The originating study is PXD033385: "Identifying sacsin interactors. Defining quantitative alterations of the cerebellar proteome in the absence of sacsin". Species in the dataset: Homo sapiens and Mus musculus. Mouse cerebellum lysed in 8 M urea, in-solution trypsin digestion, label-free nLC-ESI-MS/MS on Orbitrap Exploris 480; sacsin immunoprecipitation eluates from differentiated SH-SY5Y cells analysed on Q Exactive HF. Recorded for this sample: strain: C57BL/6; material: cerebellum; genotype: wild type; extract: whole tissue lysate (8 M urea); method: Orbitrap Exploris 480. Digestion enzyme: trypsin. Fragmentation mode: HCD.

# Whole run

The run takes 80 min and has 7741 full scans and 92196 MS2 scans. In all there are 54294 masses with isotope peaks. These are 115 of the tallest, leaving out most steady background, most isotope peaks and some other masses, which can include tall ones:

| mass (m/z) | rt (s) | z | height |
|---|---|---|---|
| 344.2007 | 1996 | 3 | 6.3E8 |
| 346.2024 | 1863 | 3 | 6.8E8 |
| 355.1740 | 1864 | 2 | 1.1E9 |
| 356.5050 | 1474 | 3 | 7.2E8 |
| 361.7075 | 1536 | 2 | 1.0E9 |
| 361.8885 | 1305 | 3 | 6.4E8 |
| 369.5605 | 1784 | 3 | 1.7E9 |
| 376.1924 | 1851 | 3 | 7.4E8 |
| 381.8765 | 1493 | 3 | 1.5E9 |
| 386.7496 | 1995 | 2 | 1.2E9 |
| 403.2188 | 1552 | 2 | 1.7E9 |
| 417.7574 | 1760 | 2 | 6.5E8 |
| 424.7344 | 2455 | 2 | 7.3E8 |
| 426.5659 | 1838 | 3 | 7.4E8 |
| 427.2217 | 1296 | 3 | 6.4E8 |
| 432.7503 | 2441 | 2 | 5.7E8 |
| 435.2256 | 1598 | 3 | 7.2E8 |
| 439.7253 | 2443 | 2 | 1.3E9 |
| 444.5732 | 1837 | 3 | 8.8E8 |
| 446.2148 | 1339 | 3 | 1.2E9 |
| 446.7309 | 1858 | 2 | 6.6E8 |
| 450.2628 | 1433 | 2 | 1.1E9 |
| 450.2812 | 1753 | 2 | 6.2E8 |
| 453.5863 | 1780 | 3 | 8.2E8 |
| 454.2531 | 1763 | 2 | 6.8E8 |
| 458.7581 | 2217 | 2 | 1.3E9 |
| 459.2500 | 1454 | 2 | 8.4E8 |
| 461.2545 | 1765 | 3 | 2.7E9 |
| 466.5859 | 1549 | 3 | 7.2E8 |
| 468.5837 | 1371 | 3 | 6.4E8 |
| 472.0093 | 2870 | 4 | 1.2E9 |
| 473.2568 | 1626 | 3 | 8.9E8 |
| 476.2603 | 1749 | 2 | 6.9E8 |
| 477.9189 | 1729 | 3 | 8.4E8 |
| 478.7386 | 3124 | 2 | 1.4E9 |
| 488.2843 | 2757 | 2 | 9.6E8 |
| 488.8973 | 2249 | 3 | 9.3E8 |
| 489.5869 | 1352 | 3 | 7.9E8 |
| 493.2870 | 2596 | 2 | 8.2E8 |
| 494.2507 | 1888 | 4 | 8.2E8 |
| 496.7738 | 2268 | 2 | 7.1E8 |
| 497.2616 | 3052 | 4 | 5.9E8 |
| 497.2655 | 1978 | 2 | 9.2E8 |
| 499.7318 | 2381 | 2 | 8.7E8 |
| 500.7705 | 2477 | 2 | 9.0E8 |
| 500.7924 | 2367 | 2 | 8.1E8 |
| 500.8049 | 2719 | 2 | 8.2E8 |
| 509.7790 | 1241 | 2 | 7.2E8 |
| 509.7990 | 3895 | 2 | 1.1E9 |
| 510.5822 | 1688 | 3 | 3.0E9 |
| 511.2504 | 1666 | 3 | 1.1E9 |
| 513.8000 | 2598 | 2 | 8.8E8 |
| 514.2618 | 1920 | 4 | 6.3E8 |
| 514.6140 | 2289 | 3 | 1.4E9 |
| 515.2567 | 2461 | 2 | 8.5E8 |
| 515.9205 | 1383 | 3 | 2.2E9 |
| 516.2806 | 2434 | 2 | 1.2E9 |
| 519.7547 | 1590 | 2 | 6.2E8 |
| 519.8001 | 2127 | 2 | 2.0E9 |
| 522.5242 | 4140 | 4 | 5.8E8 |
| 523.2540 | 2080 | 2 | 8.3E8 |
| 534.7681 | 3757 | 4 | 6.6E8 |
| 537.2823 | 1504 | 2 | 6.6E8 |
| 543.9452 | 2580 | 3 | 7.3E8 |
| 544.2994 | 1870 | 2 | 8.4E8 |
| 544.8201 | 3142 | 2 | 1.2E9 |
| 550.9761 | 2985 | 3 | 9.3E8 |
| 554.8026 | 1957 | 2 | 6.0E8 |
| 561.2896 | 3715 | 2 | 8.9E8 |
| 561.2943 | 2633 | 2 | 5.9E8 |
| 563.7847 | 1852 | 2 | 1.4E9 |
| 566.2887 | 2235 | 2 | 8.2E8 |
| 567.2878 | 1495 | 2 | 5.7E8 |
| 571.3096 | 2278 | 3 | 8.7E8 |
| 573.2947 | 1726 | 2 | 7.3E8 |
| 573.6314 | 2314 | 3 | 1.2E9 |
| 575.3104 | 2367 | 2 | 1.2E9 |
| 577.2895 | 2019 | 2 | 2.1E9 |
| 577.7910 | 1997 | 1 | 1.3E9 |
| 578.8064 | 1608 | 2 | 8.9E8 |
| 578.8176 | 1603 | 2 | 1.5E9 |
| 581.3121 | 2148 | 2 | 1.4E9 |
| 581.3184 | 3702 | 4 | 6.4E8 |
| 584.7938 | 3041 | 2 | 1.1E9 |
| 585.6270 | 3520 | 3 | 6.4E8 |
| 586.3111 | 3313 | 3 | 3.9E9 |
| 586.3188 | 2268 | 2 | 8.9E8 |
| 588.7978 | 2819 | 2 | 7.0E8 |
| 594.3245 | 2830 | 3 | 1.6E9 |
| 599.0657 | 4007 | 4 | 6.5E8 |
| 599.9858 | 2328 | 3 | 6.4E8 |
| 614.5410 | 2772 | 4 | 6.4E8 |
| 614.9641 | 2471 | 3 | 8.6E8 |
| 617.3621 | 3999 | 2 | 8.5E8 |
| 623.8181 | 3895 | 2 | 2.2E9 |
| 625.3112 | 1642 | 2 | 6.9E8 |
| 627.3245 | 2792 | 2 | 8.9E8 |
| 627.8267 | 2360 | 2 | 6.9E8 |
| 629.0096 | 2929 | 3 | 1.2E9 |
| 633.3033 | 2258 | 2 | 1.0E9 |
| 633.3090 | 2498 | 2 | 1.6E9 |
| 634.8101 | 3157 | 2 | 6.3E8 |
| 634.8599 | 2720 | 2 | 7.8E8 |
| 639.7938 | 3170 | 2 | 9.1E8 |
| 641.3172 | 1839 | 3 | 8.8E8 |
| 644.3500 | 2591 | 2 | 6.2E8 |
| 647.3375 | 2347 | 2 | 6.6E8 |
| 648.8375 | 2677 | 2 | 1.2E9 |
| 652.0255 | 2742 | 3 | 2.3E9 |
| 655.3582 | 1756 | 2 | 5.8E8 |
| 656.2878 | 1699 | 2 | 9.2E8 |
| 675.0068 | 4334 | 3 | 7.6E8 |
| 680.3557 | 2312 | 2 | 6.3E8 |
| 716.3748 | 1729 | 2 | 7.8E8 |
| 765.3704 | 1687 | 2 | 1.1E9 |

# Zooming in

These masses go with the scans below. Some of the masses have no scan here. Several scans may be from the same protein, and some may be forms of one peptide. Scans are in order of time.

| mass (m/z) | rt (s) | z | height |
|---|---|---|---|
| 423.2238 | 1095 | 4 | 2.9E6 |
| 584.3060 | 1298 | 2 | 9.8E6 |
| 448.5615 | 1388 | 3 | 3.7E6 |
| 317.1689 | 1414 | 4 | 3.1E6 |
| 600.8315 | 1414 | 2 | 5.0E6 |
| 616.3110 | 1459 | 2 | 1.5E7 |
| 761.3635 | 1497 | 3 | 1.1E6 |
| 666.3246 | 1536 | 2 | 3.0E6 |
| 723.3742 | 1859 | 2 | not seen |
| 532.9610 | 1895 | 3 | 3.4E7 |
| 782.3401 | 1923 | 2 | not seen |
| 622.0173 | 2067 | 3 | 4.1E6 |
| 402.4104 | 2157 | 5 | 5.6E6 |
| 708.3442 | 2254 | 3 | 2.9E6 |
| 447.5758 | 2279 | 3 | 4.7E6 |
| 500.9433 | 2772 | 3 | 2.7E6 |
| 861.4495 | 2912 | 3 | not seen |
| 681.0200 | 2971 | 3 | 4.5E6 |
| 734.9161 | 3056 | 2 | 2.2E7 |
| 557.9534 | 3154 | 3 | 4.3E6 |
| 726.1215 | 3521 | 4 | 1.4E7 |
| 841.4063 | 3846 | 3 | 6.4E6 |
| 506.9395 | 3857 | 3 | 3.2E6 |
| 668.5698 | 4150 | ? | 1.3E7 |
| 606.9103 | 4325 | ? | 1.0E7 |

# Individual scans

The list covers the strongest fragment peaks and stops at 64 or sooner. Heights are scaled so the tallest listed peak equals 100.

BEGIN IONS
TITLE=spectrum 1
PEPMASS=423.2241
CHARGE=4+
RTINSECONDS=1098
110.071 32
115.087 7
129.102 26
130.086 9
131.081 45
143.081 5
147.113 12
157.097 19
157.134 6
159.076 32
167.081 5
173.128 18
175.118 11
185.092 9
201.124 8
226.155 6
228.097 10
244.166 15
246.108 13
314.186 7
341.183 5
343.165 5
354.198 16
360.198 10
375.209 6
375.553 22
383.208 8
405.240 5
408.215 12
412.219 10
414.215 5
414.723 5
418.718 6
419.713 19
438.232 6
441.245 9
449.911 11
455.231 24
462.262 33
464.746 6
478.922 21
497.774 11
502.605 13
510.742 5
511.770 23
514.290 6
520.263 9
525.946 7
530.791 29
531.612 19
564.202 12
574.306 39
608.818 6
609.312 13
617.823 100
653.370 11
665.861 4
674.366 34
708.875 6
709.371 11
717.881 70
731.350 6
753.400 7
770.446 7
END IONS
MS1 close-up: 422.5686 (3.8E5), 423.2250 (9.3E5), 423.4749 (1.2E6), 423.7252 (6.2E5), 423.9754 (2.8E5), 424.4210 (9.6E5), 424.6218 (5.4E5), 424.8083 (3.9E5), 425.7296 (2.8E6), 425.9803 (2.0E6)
Interpreted peaks: [(110.071, "immonium H"), (131.081, "SA-CO internal"), (157.097, "a2"), (159.076, "SA internal"), (167.081, "b2-H2O"), (173.128, "SL-CO internal"), (175.118, "y1"), (185.092, "b2"), (201.124, "SL internal"), (228.097, "SAS-H2O internal"), (246.108, "SAS internal"), (343.165, "b4"), (354.198, "y9(3+)"), (360.198, "y3"), (383.208, "y10(3+)"), (405.240, "y7(2+)"), (412.219, "y11(3+)"), (418.718, "p-H2O(4+)"), (438.232, "b5-H2O"), (449.911, "y12(3+)"), (462.262, "y8(2+)"), (478.922, "y13(3+)"), (502.605, "y14(3+)"), (510.742, "b10-NH3(2+)"), (530.791, "y9(2+)"), (531.612, "y15(3+)"), (574.306, "y10(2+)"), (608.818, "y11-H2O(2+)"), (609.312, "y11-NH3(2+)"), (617.823, "y11(2+)"), (653.370, "y6"), (674.366, "y12(2+)"), (708.875, "y13-H2O(2+)"), (709.371, "y13-NH3(2+)"), (717.881, "y13(2+)"), (753.400, "y14(2+)")]
Leading candidate: PSASLSSHNRPPVQGR
Estimated confidence: confident
Runners-up: none found

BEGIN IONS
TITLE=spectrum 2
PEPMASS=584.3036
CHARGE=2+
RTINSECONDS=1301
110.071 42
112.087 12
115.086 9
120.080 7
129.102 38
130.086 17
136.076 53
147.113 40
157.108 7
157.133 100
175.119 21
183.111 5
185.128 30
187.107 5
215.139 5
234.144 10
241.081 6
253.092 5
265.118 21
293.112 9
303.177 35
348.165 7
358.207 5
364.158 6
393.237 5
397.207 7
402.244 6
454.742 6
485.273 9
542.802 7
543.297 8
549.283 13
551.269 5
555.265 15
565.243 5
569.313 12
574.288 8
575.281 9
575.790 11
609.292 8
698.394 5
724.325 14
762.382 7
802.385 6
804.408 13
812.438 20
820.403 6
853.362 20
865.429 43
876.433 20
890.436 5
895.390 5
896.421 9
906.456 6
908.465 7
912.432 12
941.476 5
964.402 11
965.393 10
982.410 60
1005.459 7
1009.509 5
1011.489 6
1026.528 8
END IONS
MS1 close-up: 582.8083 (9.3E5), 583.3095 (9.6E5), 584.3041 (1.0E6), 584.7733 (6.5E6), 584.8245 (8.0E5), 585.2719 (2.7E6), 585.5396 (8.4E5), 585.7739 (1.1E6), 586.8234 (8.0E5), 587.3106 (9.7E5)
Interpreted peaks: [(112.087, "immonium R-NH3"), (157.108, "y1-H2O"), (175.119, "y1"), (303.177, "y2"), (575.790, "p-NH3(2+)"), (865.429, "b7"), (912.432, "y7")]
Leading candidate: RVPPWNDQR
Estimated confidence: fairly confident
Runners-up: none found

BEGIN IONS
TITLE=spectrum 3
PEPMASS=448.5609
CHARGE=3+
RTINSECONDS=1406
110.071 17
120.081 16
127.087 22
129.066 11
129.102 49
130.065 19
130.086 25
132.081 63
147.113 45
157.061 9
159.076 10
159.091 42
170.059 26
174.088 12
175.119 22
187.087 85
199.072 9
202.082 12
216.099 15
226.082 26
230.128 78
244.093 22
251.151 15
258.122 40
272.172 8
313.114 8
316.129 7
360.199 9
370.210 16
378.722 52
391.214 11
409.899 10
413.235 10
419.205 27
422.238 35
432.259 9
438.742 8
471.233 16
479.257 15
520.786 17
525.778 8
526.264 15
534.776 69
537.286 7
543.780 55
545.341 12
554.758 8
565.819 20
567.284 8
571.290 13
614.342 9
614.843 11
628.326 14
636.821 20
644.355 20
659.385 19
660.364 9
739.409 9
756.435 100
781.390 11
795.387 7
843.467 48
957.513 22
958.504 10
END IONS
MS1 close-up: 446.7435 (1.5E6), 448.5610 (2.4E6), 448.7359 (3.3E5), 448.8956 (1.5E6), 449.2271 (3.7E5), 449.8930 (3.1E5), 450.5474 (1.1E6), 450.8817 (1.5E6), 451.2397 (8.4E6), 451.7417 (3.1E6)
Interpreted peaks: [(129.102, "y1-H2O"), (130.086, "y1-NH3"), (147.113, "y1"), (159.091, "immonium W"), (174.088, "NS-CO internal"), (202.082, "NS internal"), (216.099, "EN-CO internal"), (226.082, "EN-H2O internal"), (230.128, "a2"), (244.093, "EN internal"), (258.122, "b2"), (316.129, "WE internal"), (370.210, "y6-NH3(2+)"), (378.722, "y6(2+)"), (413.235, "y7-H2O(2+)"), (422.238, "y7(2+)"), (432.259, "y3"), (479.257, "y8(2+)"), (534.776, "y9-H2O(2+)"), (543.780, "y9(2+)"), (545.341, "y4"), (636.821, "y10(2+)"), (659.385, "y5"), (739.409, "y6-NH3"), (756.435, "y6"), (843.467, "y7"), (957.513, "y8")]
Leading candidate: AWENSPNLREK
Estimated confidence: confident
Runners-up: none found

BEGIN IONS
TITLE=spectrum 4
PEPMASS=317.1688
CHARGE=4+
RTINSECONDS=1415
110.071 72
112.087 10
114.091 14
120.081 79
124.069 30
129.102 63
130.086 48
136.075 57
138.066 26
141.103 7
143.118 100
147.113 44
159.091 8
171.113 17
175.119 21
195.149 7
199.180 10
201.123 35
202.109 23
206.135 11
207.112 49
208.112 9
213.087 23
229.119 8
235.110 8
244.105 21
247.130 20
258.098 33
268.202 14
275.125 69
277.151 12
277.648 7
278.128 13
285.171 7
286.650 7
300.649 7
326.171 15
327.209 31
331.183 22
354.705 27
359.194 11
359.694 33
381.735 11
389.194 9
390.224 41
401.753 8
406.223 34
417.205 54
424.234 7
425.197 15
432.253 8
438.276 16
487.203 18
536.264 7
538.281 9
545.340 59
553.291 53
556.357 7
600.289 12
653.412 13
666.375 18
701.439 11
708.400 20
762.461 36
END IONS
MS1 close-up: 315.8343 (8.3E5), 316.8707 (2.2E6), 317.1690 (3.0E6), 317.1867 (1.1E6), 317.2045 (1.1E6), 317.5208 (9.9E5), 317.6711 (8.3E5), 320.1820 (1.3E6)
Interpreted peaks: [(110.071, "immonium H"), (112.087, "immonium R-NH3"), (120.081, "immonium F"), (129.102, "y1-H2O"), (130.086, "y1-NH3"), (138.066, "b2(2+)"), (147.113, "y1"), (244.105, "b4(2+)"), (247.130, "a2"), (275.125, "b2"), (277.151, "y4(2+)"), (300.649, "b5(2+)"), (326.171, "PDL internal"), (331.183, "y8(3+)"), (389.194, "y3-NH3"), (406.223, "y3"), (487.203, "b4"), (536.264, "y4-NH3"), (553.291, "y4"), (600.289, "b5"), (666.375, "y5")]
Leading candidate: HHPDLIFCRK
Estimated confidence: confident
Runners-up: none found

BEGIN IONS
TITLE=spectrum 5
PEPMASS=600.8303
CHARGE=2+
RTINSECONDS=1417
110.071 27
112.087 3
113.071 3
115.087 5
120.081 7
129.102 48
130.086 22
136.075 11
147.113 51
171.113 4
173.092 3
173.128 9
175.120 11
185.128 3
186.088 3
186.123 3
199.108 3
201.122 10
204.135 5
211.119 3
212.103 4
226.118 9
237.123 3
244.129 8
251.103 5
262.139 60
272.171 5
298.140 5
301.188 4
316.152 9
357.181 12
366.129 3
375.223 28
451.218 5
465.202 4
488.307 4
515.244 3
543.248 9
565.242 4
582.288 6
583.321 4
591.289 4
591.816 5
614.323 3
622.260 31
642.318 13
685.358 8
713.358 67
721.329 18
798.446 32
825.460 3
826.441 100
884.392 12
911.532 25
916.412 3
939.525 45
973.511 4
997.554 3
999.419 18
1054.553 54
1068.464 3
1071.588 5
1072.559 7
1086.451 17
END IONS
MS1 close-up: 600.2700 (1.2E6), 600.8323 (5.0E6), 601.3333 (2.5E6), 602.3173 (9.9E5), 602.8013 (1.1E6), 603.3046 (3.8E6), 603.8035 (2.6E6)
Interpreted peaks: [(112.087, "immonium R-NH3"), (129.102, "y1-H2O"), (130.086, "y1-NH3"), (147.113, "y1"), (171.113, "VA internal"), (185.128, "AI internal"), (211.119, "b2-NH3"), (244.129, "y2-H2O"), (262.139, "y2"), (375.223, "y3"), (488.307, "y4"), (543.248, "b5"), (614.323, "a6"), (642.318, "b6"), (685.358, "a7"), (713.358, "b7"), (798.446, "a8"), (826.441, "b8"), (911.532, "a9"), (939.525, "b9"), (973.511, "y9"), (1054.553, "b10")]
Leading candidate: AREGEVAIIDK
Estimated confidence: confident
Runners-up: none found

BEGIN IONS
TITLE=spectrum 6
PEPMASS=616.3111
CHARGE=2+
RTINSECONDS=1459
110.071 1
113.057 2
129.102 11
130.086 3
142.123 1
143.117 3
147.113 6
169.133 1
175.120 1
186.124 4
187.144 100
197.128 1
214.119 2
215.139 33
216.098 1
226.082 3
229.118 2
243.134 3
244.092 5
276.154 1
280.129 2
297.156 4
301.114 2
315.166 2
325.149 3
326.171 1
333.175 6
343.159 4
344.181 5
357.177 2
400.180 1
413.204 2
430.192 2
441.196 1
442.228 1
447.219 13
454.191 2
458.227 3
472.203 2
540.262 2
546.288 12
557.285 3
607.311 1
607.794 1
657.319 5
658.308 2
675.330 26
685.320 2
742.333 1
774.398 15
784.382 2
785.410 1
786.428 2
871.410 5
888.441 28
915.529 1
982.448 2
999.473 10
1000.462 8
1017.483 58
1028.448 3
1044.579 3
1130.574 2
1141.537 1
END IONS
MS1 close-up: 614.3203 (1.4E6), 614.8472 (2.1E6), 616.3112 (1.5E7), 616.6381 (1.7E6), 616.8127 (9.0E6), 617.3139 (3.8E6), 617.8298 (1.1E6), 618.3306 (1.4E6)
Interpreted peaks: [(129.102, "y1-H2O"), (130.086, "y1-NH3"), (147.113, "y1"), (186.124, "NV-CO internal"), (187.144, "a2"), (197.128, "b2-H2O"), (214.119, "NV internal"), (215.139, "b2"), (216.098, "EN-CO internal"), (226.082, "EN-H2O internal"), (229.118, "VE internal"), (243.134, "LE internal"), (244.092, "EN internal"), (276.154, "y2"), (301.114, "NGE internal"), (315.166, "y3-H2O"), (325.149, "ENV-H2O internal"), (326.171, "b3-H2O"), (333.175, "y3"), (343.159, "ENV internal"), (344.181, "b3"), (357.177, "LEN internal"), (400.180, "EVNG internal"), (430.192, "y4-NH3"), (441.196, "b4-NH3"), (442.228, "NVEV internal"), (447.219, "y4"), (458.227, "b4"), (472.203, "ENVE internal"), (540.262, "b5-NH3"), (546.288, "y5"), (607.311, "p-H2O(2+)"), (607.794, "p-NH3(2+)"), (657.319, "y6-H2O"), (658.308, "y6-NH3"), (675.330, "y6"), (774.398, "y7"), (785.410, "b7"), (871.410, "y8-NH3"), (888.441, "y8"), (999.473, "y9-H2O"), (1000.462, "y9-NH3"), (1017.483, "y9"), (1130.574, "y10")]
Leading candidate: TLENVEVNGEK
Estimated confidence: confident
Runners-up: none found

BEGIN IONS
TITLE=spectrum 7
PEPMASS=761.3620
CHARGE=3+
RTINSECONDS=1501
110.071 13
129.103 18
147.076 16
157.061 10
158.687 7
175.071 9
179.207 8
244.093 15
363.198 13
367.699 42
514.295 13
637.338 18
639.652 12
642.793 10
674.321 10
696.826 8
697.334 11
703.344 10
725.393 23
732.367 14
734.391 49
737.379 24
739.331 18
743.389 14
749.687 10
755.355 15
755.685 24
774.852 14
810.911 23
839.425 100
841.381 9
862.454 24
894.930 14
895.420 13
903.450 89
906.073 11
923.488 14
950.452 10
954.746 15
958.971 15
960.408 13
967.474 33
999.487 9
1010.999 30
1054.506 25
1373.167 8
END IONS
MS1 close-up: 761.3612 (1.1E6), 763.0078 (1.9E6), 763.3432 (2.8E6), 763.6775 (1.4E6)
Interpreted peaks: [(110.071, "immonium H"), (147.076, "a2"), (157.061, "b2-H2O"), (175.071, "b2"), (244.093, "b3-H2O"), (367.699, "y8(2+)"), (637.338, "y7"), (703.344, "y21(3+)"), (734.391, "y8"), (737.379, "y15(2+)"), (739.331, "b14(2+)"), (755.355, "p-H2O(3+)"), (755.685, "p-NH3(3+)"), (774.852, "b15(2+)"), (810.911, "y16(2+)"), (839.425, "y17(2+)"), (862.454, "y10"), (894.930, "y18-NH3(2+)"), (903.450, "y18(2+)"), (958.971, "y19-NH3(2+)"), (967.474, "y19(2+)"), (1010.999, "y20(2+)"), (1054.506, "b22(2+)")]
Leading candidate: SSSSQQGFFNRGHGAPPGGPGPR
Estimated confidence: confident
Runners-up: none found

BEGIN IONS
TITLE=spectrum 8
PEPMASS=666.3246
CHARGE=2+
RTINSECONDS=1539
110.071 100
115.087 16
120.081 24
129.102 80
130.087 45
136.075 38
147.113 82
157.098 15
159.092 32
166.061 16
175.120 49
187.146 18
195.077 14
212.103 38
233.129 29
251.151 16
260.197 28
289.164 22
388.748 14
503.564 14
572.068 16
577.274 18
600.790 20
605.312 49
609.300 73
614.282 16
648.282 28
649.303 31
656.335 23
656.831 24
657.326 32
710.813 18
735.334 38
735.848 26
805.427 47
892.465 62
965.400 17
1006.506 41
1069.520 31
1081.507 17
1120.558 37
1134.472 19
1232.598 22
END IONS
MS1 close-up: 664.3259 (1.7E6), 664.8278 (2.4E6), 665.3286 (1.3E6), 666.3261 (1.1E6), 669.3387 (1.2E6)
Interpreted peaks: [(129.102, "y1-H2O"), (130.087, "y1-NH3"), (147.113, "y1"), (195.077, "b2-NH3"), (212.103, "b2"), (260.197, "y2"), (600.790, "y11-NH3(2+)"), (605.312, "y5"), (609.300, "y11(2+)"), (657.326, "p-H2O(2+)"), (805.427, "y7"), (892.465, "y8"), (1006.506, "y9"), (1120.558, "y10")]
Leading candidate: NPNNSSLSEEIK
Estimated confidence: confident
Runners-up: none found

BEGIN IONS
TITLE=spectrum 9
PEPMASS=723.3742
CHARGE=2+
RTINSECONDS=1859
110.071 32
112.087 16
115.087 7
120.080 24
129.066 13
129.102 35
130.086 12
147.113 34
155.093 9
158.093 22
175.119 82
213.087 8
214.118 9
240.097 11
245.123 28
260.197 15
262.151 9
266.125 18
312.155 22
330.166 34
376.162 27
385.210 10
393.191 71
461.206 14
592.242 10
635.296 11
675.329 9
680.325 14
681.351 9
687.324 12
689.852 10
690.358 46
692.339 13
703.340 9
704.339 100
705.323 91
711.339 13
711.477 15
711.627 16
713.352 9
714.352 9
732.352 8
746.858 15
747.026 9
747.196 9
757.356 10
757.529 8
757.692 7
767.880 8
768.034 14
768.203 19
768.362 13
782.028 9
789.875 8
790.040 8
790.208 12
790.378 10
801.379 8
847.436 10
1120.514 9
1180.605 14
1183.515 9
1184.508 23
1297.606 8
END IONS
Interpreted peaks: [(110.071, "immonium H"), (120.080, "immonium F"), (129.102, "y1-H2O"), (130.086, "y1-NH3"), (147.113, "y1"), (266.125, "b2"), (635.296, "y7"), (714.352, "p-H2O(2+)"), (847.436, "y9"), (1180.605, "y12")]
Leading candidate: HQSFVLVGETGSGK
Estimated confidence: fairly confident
Runners-up: none found

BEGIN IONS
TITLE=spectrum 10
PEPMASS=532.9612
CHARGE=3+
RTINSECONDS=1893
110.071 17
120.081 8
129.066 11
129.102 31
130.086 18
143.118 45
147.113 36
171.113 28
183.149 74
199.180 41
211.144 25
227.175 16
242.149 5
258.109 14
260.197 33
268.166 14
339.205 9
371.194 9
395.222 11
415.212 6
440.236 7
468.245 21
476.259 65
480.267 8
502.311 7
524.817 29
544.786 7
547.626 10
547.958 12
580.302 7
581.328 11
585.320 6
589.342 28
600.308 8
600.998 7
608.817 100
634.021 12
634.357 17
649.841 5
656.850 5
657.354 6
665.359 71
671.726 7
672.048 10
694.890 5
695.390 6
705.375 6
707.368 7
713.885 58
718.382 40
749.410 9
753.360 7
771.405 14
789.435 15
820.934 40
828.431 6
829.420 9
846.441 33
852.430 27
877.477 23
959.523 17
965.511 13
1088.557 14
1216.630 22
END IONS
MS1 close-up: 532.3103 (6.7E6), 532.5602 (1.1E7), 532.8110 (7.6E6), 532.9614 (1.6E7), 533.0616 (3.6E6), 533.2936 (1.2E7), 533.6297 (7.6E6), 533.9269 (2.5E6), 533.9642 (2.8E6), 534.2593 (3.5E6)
Interpreted peaks: [(129.066, "GA internal"), (129.102, "y1-H2O"), (130.086, "y1-NH3"), (143.118, "a2"), (147.113, "y1"), (171.113, "b2"), (183.149, "PL-CO internal"), (211.144, "PL internal"), (242.149, "LQ internal"), (258.109, "QE internal"), (268.166, "b3"), (371.194, "ELQ internal"), (415.212, "y7-NH3(2+)"), (468.245, "PLGAE internal"), (476.259, "y13(3+)"), (480.267, "y8(2+)"), (502.311, "y4"), (544.786, "y9(2+)"), (580.302, "y10(2+)"), (581.328, "PLGAEL internal"), (589.342, "y5"), (600.308, "y11-NH3(2+)"), (608.817, "y11(2+)"), (656.850, "y12-NH3(2+)"), (657.354, "y12-NH3(2+) 13C"), (665.359, "y12(2+)"), (705.375, "y13-NH3(2+)"), (713.885, "y13(2+)"), (718.382, "y6"), (749.410, "y14(2+)"), (828.431, "y7-H2O"), (829.420, "y7-NH3"), (846.441, "y7"), (959.523, "y8"), (1088.557, "y9"), (1216.630, "y11")]
Leading candidate: VAPLGAELQESARQK
Estimated confidence: confident
Runners-up: none found

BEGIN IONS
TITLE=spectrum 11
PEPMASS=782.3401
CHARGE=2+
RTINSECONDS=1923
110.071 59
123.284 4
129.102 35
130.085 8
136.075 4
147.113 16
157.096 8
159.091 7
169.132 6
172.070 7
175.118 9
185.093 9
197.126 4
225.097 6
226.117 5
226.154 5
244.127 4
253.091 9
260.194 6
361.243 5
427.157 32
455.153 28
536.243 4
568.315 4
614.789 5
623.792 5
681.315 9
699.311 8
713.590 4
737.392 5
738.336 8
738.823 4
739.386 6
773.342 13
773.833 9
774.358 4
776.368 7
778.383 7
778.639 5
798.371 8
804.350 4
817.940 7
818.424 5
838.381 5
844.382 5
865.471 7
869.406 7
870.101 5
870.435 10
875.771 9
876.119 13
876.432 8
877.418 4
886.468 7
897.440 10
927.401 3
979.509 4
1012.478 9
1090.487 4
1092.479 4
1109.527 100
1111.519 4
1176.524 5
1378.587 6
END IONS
Interpreted peaks: [(110.071, "immonium H"), (136.075, "immonium Y"), (175.118, "y1"), (225.097, "DH-CO internal"), (253.091, "DH internal"), (427.157, "a4"), (455.153, "b4"), (536.243, "y4"), (614.789, "y10-H2O(2+)"), (623.792, "y10(2+)"), (681.315, "y11(2+)"), (699.311, "y5"), (738.823, "y12(2+)"), (773.342, "p-H2O(2+)"), (773.833, "p-NH3(2+)"), (798.371, "y6"), (897.440, "y7"), (1012.478, "y8"), (1109.527, "y9")]
Leading candidate: SDDHPDVVYETMR
Estimated confidence: confident
Runners-up: none found

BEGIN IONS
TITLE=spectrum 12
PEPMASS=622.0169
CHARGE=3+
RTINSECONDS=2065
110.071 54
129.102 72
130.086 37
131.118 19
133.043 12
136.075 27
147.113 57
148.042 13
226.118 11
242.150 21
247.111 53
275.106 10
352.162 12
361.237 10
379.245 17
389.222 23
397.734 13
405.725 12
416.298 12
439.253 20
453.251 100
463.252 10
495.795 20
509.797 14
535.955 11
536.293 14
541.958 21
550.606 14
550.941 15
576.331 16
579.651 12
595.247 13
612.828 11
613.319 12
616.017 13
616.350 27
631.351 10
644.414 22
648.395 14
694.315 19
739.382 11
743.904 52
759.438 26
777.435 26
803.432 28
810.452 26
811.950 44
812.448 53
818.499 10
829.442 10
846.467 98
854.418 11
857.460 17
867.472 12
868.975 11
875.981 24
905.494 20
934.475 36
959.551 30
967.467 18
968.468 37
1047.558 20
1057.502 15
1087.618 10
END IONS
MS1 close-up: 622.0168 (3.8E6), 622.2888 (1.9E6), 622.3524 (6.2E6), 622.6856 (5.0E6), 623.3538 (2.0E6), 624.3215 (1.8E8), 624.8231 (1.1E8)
Interpreted peaks: [(110.071, "immonium H"), (129.102, "y1-H2O"), (130.086, "y1-NH3"), (147.113, "y1"), (242.150, "b2"), (389.222, "b6(2+)"), (416.298, "y3"), (453.251, "b7(2+)"), (509.797, "b8(2+)"), (536.293, "IRHE internal"), (616.017, "p-H2O(3+)"), (616.350, "p-NH3(3+)"), (644.414, "y5"), (648.395, "b5"), (759.438, "y6"), (777.435, "b6"), (803.432, "y13-NH3(2+)"), (811.950, "y13(2+)"), (812.448, "y13(2+) 13C"), (829.442, "y7-NH3"), (846.467, "y7"), (867.472, "y14-NH3(2+)"), (875.981, "y14(2+)"), (905.494, "b7"), (959.551, "y8"), (1087.618, "y9")]
Leading candidate: LQIRHEQISDLDRLK
Estimated confidence: confident
Runners-up: none found

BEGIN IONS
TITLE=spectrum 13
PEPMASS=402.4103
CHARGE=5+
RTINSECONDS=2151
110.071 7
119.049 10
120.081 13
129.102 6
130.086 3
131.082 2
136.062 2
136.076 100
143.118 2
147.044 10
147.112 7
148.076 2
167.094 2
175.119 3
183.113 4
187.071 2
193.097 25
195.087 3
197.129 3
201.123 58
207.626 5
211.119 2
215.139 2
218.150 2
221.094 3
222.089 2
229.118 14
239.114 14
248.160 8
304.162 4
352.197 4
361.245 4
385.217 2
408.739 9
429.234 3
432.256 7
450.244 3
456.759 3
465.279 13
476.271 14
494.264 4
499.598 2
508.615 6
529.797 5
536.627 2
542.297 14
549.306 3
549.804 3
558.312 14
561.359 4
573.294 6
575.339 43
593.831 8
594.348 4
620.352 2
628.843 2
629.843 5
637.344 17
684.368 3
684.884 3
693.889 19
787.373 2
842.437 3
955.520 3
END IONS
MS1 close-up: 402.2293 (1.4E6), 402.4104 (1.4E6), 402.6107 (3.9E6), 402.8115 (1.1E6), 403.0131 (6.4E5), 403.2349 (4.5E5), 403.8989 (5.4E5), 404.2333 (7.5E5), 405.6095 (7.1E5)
Interpreted peaks: [(110.071, "immonium H"), (129.102, "y1-H2O"), (130.086, "y1-NH3"), (136.076, "immonium Y"), (147.112, "y1"), (183.113, "LS-H2O internal"), (187.071, "GE internal"), (193.097, "a2"), (201.123, "LS internal"), (207.626, "y3-H2O(2+)"), (211.119, "TH-CO internal"), (221.094, "b2"), (239.114, "TH internal"), (352.197, "y5(2+)"), (385.217, "LRD internal"), (408.739, "y6(2+)"), (432.256, "y3"), (456.759, "y7-NH3(2+)"), (465.279, "y7(2+)"), (508.615, "y13(3+)"), (529.797, "y8(2+)"), (542.297, "y14(3+)"), (549.306, "y9-H2O(2+)"), (549.804, "y9-NH3(2+)"), (558.312, "y9(2+)"), (593.831, "y10(2+)"), (628.843, "y11-NH3(2+)"), (637.344, "y11(2+)"), (684.884, "y12-H2O(2+)"), (693.889, "y12(2+)")]
Leading candidate: YGYTHLSAGELLRDERK
Estimated confidence: confident
Runners-up: none found

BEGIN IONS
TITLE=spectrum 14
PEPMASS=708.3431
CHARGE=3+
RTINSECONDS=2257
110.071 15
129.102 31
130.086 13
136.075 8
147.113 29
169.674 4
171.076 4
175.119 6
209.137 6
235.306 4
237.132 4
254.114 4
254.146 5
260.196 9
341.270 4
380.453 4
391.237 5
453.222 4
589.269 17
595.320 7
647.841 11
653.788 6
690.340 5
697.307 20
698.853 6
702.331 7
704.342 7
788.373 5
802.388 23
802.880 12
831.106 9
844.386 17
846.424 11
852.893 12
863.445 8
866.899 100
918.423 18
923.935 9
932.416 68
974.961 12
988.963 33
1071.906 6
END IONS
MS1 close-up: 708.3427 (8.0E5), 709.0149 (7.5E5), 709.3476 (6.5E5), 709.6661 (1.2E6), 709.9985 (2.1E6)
Interpreted peaks: [(129.102, "y1-H2O"), (130.086, "y1-NH3"), (147.113, "y1"), (171.076, "b2-H2O"), (260.196, "y2"), (391.237, "y3"), (589.269, "b11(2+)"), (653.788, "b12(2+)"), (697.307, "b13(2+)"), (702.331, "p-H2O(3+)"), (802.388, "b15(2+)"), (866.899, "b16(2+)"), (923.935, "y16-NH3(2+)"), (932.416, "b17(2+)"), (988.963, "b18(2+)")]
Leading candidate: STAFRGDRGNDESPIEMIK
Estimated confidence: fairly confident
Runners-up: none found

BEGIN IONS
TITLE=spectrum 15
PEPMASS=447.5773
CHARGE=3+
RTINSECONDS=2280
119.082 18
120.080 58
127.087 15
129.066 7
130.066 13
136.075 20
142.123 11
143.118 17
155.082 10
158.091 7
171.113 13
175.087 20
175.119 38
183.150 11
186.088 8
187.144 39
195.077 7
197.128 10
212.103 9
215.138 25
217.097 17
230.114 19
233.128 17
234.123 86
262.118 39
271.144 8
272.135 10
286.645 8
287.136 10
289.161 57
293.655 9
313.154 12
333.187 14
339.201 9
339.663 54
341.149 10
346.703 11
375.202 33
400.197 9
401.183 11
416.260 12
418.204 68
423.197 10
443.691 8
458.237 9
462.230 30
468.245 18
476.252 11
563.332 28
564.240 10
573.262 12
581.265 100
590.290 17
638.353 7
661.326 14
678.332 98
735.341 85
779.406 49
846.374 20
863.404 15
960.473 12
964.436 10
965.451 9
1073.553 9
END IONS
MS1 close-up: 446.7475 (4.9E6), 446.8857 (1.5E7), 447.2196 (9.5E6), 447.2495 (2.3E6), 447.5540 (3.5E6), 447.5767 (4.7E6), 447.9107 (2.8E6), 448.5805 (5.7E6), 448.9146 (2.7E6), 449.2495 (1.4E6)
Against scan 10, the neutral mass is about 256.15 Da lighter. Recurring here: scan 10's b2. Moved by the same mass: that scan's y5 to 333.187 (y3 here), y6 to 462.230 (y4 here), y7 to 590.290 (y5 here), y11 to 960.473 (y9 here).
Interpreted peaks: [(143.118, "a2"), (158.091, "y1-NH3"), (171.113, "b2"), (175.119, "y1"), (286.645, "y5-H2O(2+)"), (287.136, "y5-NH3(2+)"), (333.187, "y3"), (462.230, "y4"), (573.262, "y5-NH3"), (590.290, "y5"), (638.353, "b7"), (960.473, "y9"), (1073.553, "y10")]
Leading candidate: VAPLGAELQESAR
Estimated confidence: fairly confident
Runners-up: none found
Another precursor seems to contribute: NFITQGPYENR/3 at m/z 446.89, with b2 262.118, y2 289.161, b3 375.202, y3 418.204, b4 476.252, y4 581.265, b6 661.326, y6 735.341, y7 863.404

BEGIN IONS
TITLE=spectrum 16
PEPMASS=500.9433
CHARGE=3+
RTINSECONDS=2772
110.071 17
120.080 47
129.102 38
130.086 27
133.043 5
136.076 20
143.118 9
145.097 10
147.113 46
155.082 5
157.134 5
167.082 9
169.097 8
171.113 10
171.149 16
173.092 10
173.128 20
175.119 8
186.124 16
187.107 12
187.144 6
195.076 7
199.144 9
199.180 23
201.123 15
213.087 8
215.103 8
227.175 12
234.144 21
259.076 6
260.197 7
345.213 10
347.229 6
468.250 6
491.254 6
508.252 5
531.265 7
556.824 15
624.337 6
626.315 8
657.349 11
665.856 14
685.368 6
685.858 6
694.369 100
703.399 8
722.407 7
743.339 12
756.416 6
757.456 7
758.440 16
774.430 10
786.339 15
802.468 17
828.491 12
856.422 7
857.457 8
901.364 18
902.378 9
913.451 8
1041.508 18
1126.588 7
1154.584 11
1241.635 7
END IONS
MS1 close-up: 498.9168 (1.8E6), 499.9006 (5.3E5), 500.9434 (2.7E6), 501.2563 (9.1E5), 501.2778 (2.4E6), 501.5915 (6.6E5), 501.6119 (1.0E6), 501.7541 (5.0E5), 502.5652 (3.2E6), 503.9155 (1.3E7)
Interpreted peaks: [(129.102, "y1-H2O"), (130.086, "y1-NH3"), (143.118, "a2"), (147.113, "y1"), (171.113, "b2"), (234.144, "y2"), (347.229, "y3"), (531.265, "GW[Dioxidation]VR internal"), (556.824, "y10(2+)"), (624.337, "PDLGQL internal"), (657.349, "y11-NH3(2+)"), (665.856, "y11(2+)"), (685.368, "y12-H2O(2+)"), (685.858, "y12-NH3(2+)"), (694.369, "y12(2+)"), (856.422, "b7"), (1154.584, "b10")]
Leading candidate: LGW[Dioxidation]VRPDLGQLSK
Estimated confidence: fairly confident
Runners-up: none found

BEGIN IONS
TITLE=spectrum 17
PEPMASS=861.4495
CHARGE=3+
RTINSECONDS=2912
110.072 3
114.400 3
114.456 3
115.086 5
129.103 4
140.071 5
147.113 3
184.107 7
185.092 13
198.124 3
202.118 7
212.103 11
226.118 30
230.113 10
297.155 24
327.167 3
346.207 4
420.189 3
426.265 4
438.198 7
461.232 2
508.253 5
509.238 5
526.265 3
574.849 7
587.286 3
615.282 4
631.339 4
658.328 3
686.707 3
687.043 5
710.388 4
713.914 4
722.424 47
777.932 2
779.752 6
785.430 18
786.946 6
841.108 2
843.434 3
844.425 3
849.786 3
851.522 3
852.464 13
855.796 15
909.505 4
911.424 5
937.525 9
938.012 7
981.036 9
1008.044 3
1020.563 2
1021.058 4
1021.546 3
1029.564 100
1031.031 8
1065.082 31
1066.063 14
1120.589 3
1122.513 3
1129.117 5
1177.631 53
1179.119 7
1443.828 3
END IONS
Interpreted peaks: [(185.092, "a2"), (297.155, "QAP internal"), (426.265, "y7(2+)"), (574.849, "y10(2+)"), (615.282, "PSGLME internal"), (713.914, "y13-NH3(2+)"), (722.424, "y13(2+)"), (777.932, "y14-H2O(2+)"), (786.946, "y14(2+)"), (851.522, "y7"), (852.464, "y15(2+)"), (937.525, "y17(2+)"), (981.036, "y18(2+)"), (1020.563, "y19-H2O(2+)"), (1021.058, "y19-NH3(2+)"), (1029.564, "y19(2+)"), (1065.082, "y20(2+)"), (1120.589, "y21-NH3(2+)"), (1129.117, "y21(2+)"), (1443.828, "y13")]
Leading candidate: [Gln->pyro-Glu]-QTP[Oxidation]QAPSGLMEPPTPVTPVVQRPR
Estimated confidence: leaning
Runners-up: [Gln->pyro-Glu]-QTPQAP[Oxidation]SGLMEPPTPVTPVVQRPR (doubtful)

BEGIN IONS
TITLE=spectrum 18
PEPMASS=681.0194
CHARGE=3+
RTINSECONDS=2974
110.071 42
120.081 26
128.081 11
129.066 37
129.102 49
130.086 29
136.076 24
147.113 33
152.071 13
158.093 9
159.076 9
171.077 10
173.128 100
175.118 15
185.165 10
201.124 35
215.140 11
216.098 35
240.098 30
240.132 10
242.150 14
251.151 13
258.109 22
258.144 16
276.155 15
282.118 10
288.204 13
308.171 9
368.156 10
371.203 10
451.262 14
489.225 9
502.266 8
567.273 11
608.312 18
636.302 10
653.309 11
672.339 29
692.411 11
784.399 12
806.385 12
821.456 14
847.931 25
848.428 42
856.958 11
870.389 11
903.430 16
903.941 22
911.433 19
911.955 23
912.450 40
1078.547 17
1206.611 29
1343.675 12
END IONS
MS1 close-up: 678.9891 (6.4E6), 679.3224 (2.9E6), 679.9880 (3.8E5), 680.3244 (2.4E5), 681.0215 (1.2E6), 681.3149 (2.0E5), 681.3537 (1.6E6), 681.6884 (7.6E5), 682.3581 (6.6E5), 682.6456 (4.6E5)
Interpreted peaks: [(110.071, "immonium H"), (136.076, "immonium Y"), (158.093, "y1-NH3"), (173.128, "a2"), (175.118, "y1"), (201.124, "b2"), (240.098, "QE-H2O internal"), (242.150, "LQ internal"), (251.151, "LH internal"), (258.109, "QE internal"), (288.204, "y2"), (451.262, "y3"), (672.339, "y10(2+)"), (692.411, "y5"), (784.399, "y12-NH3(2+)"), (821.456, "y6"), (847.931, "y13-H2O(2+)"), (848.428, "y13-NH3(2+)"), (911.955, "y14-H2O(2+)"), (912.450, "y14-NH3(2+)"), (1078.547, "y8"), (1206.611, "y9"), (1343.675, "y10")]
Leading candidate: SLQQQLHQEQEQLYLR
Estimated confidence: confident
Runners-up: none found

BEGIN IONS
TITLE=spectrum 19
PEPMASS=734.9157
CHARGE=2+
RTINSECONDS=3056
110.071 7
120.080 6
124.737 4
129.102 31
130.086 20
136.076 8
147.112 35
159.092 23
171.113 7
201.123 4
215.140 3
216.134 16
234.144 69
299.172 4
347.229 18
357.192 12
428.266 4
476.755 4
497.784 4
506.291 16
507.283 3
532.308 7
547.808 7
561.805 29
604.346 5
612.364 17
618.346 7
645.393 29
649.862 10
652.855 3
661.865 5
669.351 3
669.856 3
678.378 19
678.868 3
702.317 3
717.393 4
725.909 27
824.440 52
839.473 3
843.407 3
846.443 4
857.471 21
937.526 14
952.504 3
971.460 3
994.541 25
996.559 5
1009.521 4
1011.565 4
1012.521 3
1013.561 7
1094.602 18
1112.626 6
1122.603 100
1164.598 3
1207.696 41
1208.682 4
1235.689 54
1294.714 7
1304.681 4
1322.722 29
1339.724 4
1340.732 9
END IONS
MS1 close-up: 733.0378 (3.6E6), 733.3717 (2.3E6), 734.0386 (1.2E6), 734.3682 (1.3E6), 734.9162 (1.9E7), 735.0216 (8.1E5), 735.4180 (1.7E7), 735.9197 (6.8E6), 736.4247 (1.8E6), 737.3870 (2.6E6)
Relative to scan 16, this peptide measures about 31.99 Da lighter. Recurring here: scan 16's b2, y1, y2 and y3. Shifted by that mass, divided by the ion's charge: that scan's b7 to 824.440, b10 to 1122.603, y11(2+) to 649.862, y12(2+) to 678.378.
Interpreted peaks: [(129.102, "y1-H2O"), (130.086, "y1-NH3"), (147.112, "y1"), (159.092, "immonium W"), (171.113, "b2"), (201.123, "LS internal"), (216.134, "y2-H2O"), (234.144, "y2"), (299.172, "LGQ internal"), (347.229, "y3"), (357.192, "b3"), (497.784, "b9(2+)"), (507.283, "y9(2+)"), (532.308, "y5"), (561.805, "b10(2+)"), (612.364, "b5"), (618.346, "b11(2+)"), (645.393, "y6"), (649.862, "y11(2+)"), (652.855, "b12-H2O(2+)"), (661.865, "b12(2+)"), (669.856, "y12-NH3(2+)"), (678.378, "y12(2+)"), (725.909, "p-H2O(2+)"), (824.440, "b7"), (839.473, "y8-H2O"), (857.471, "y8"), (937.526, "b8"), (994.541, "b9"), (996.559, "y9-NH3"), (1013.561, "y9"), (1094.602, "a10"), (1112.626, "y10"), (1122.603, "b10"), (1207.696, "a11"), (1235.689, "b11"), (1322.722, "b12")]
Leading candidate: LGWVRPDLGQLSK
Estimated confidence: confident
Runners-up: none found

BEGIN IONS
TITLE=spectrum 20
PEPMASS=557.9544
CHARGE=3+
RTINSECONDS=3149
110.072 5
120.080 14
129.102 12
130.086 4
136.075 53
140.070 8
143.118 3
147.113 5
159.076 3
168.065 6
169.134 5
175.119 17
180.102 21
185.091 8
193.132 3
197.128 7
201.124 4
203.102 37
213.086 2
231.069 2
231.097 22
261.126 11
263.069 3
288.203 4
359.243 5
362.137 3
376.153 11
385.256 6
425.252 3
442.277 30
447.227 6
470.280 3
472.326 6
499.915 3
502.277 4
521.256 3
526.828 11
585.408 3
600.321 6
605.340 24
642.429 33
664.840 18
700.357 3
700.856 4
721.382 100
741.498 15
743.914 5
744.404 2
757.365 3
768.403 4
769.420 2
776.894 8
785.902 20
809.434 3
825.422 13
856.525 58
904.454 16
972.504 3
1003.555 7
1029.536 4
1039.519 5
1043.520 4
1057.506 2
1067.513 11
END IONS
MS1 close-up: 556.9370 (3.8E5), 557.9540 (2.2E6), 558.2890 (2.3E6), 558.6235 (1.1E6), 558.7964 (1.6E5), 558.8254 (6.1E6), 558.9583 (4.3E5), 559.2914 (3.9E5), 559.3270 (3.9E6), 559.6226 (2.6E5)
Interpreted peaks: [(120.080, "immonium F"), (136.075, "immonium Y"), (175.119, "y1"), (193.132, "y3(2+)"), (203.102, "a2"), (213.086, "b2-H2O"), (231.097, "b2"), (288.203, "y2"), (385.256, "y3"), (425.252, "y4-NH3"), (442.277, "y4"), (600.321, "y10(2+)"), (605.340, "y5"), (664.840, "y11(2+)"), (700.357, "b6"), (721.382, "y12(2+)"), (768.403, "y6"), (776.894, "y13-H2O(2+)"), (785.902, "y13(2+)"), (825.422, "y7"), (904.454, "b8"), (972.504, "y8"), (1039.519, "a9"), (1043.520, "y9"), (1067.513, "b9")]
Leading candidate: TELERAFGYYGPLR
Estimated confidence: confident
Runners-up: none found

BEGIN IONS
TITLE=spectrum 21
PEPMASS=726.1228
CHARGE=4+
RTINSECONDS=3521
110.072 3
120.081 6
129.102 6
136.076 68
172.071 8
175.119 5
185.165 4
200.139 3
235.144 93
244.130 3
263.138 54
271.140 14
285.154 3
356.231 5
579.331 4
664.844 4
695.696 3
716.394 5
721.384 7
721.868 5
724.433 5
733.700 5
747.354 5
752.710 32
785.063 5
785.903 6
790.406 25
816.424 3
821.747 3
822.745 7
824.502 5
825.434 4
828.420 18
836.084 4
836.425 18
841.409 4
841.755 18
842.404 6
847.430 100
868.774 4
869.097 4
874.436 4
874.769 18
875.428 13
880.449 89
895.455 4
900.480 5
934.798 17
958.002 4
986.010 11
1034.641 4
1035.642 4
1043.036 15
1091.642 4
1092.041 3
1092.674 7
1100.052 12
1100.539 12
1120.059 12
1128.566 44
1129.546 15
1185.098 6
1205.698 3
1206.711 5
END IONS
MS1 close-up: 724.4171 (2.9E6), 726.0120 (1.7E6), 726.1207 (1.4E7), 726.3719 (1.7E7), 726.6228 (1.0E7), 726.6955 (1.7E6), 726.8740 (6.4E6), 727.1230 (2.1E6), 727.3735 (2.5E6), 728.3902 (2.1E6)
Compared with scan 20, the neutral mass is about 1229.62 Da heavier. The peaks in common include that scan's y1, y7, y11(2+), y12(2+) and y13(2+).
Interpreted peaks: [(120.081, "immonium F"), (136.076, "immonium Y"), (172.071, "GN internal"), (175.119, "y1"), (235.144, "a2"), (263.138, "b2"), (271.140, "VGN internal"), (285.154, "GNL internal"), (664.844, "y11(2+)"), (695.696, "y18(3+)"), (721.384, "y12(2+)"), (721.868, "p-NH3(4+)"), (733.700, "y19(3+)"), (752.710, "y20(3+)"), (785.903, "y13(2+)"), (790.406, "y21(3+)"), (825.434, "y7"), (828.420, "y22(3+)"), (836.425, "y14(2+)"), (847.430, "y23(3+)"), (880.449, "y24(3+)"), (900.480, "y15(2+)"), (934.798, "y25(3+)"), (986.010, "y17(2+)"), (1043.036, "y18(2+)"), (1100.052, "y19(2+)"), (1120.059, "y20-NH3(2+)"), (1128.566, "y20(2+)"), (1185.098, "y21(2+)")]
Leading candidate: VYVGNLGNNGNKTELERAFGYYGPLR
Estimated confidence: confident
Runners-up: none found

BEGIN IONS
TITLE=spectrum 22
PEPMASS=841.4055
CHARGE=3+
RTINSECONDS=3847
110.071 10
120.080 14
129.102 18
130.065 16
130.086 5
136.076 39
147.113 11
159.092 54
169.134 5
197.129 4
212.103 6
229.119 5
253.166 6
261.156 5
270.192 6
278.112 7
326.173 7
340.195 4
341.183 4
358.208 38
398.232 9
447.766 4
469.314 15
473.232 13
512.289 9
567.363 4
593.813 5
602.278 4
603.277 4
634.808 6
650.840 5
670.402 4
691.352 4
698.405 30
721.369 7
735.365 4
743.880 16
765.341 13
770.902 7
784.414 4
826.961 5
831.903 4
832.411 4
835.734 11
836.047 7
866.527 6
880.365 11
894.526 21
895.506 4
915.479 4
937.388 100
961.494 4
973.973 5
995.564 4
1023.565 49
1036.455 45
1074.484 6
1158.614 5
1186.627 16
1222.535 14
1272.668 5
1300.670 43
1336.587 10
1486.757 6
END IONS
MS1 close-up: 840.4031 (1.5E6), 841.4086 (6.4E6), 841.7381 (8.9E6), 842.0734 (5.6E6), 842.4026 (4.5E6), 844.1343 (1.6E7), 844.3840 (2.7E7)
Interpreted peaks: [(129.102, "y1-H2O"), (130.086, "y1-NH3"), (136.076, "immonium Y"), (147.113, "y1"), (159.092, "immonium W"), (169.134, "PV-CO internal"), (197.129, "PV internal"), (212.103, "PN internal"), (229.119, "VE internal"), (253.166, "b2-NH3"), (261.156, "y2"), (270.192, "b2"), (278.112, "YN internal"), (326.173, "PVE internal"), (340.195, "y3-H2O"), (341.183, "y3-NH3"), (358.208, "y3"), (398.232, "b7(2+)"), (447.766, "b8(2+)"), (473.232, "y4"), (512.289, "b9(2+)"), (567.363, "b5"), (593.813, "b10(2+)"), (602.278, "y5"), (603.277, "PVEYN internal"), (650.840, "b11(2+)"), (670.402, "a6"), (698.405, "b6"), (735.365, "b12-NH3(2+)"), (743.880, "b12(2+)"), (765.341, "y6"), (784.414, "b13-H2O(2+)"), (835.734, "p-NH3(3+)"), (866.527, "a8"), (880.365, "y7"), (894.526, "b8"), (937.388, "y8"), (995.564, "a9"), (1023.565, "b9"), (1036.455, "y9"), (1074.484, "b18-NH3(2+)"), (1186.627, "b10"), (1222.535, "y10"), (1300.670, "b11"), (1336.587, "y11"), (1486.757, "b12")]
Leading candidate: LRPISMPVEYNWVGDYEDPNK
Estimated confidence: confident
Runners-up: none found

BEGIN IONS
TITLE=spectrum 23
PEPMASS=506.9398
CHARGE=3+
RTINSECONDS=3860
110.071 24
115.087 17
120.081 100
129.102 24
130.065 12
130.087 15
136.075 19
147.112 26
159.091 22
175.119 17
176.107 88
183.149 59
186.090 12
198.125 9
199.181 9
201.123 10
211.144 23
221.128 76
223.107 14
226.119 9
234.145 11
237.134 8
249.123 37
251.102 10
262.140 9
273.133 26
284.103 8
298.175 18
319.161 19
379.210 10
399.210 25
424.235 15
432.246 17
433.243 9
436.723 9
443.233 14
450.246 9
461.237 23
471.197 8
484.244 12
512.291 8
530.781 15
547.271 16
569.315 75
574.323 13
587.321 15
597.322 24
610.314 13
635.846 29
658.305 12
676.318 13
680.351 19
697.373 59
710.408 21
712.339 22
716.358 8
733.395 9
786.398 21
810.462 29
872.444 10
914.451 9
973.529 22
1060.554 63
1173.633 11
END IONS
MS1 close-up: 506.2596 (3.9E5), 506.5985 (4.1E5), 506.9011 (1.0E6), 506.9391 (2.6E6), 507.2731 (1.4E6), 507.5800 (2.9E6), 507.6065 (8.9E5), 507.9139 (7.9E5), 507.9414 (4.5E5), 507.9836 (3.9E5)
Interpreted peaks: [(110.071, "immonium H"), (120.081, "immonium F"), (136.075, "immonium Y"), (175.119, "y1"), (183.149, "PL-CO internal"), (201.123, "LS internal"), (211.144, "PL internal"), (221.128, "a2"), (223.107, "SY-CO internal"), (249.123, "b2"), (251.102, "SY internal"), (298.175, "PLS internal"), (399.210, "y3"), (424.235, "y11(3+)"), (461.237, "PLSY internal"), (512.291, "y4"), (530.781, "y9(2+)"), (569.315, "y5"), (574.323, "PLSYI internal"), (587.321, "y10(2+)"), (635.846, "y11(2+)"), (680.351, "y6-NH3"), (697.373, "y6"), (810.462, "y7"), (973.529, "y8"), (1060.554, "y9"), (1173.633, "y10")]
Leading candidate: FTPLSYIQGLSHR
Estimated confidence: confident
Runners-up: none found

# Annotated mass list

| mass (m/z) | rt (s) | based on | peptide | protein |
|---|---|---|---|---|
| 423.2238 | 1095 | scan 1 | PSASLSSHNRPPVQGR | Syn3 |
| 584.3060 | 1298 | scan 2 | RVPPWNDQR | Syt12 |
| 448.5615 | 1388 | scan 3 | AWENSPNLREK | Prrc2c |
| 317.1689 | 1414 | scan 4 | HHPDLIFCRK | Phf5a |
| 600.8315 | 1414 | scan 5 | AREGEVAIIDK | Cnksr2 |
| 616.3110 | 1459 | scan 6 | TLENVEVNGEK | Ppid |
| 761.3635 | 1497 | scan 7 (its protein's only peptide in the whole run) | SSSSQQGFFNRGHGAPPGGPGPR | Fam241b (rests on one peptide) |
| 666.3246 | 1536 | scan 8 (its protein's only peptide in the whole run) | NPNNSSLSEEIK | Ferry3 (rests on one peptide) |
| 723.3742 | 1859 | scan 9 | HQSFVLVGETGSGK | Dhx15 |
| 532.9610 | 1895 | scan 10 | VAPLGAELQESARQK | Apoa1 |
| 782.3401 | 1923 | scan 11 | SDDHPDVVYETMR | Appl1 |
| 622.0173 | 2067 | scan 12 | LQIRHEQISDLDRLK | Tpp2 |
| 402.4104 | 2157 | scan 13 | YGYTHLSAGELLRDERK | Cmpk1 |
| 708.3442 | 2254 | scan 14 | STAFRGDRGNDESPIEMIK | Wdr11 |
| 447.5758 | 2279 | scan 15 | VAPLGAELQESAR | Apoa1 |
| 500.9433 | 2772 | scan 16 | LGW[Dioxidation]VRPDLGQLSK | Ndufa8 |
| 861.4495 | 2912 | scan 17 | [Gln->pyro-Glu]-QTP[Oxidation]QAPSGLMEPPTPVTPVVQRPR (site uncertain) | Syn3 |
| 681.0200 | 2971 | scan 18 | SLQQQLHQEQEQLYLR | Pgs1 |
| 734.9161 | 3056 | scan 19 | LGWVRPDLGQLSK | Ndufa8 |
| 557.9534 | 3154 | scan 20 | TELERAFGYYGPLR | Srsf3 |
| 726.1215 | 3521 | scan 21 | VYVGNLGNNGNKTELERAFGYYGPLR | Srsf3 |
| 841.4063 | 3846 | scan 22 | LRPISMPVEYNWVGDYEDPNK | Cnksr2 |
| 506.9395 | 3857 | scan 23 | FTPLSYIQGLSHR | Tmco1 |
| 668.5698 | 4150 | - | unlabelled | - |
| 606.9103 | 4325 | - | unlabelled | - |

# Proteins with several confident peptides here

- Scans 1 and 17: 2 peptides of Synapsin-3 (Syn3, Q8JZP2). These scans cover residues 69-92 and 501-516 of its 579 residues.
- Scans 5 and 22: 2 peptides of Connector enhancer of kinase suppressor of ras 2 (Cnksr2, Q80YA9). These scans cover residues 437-457 and 962-972 of its 1032 residues.
- Scans 10 and 15: 2 peptides of Apolipoprotein A-I (Apoa1, Q00623). These scans cover residues 142-156 of its 264 residues.
- Scans 20 and 21: 2 peptides of Serine/arginine-rich splicing factor 3 (Srsf3, P84104). These scans cover residues 12-37 of its 164 residues.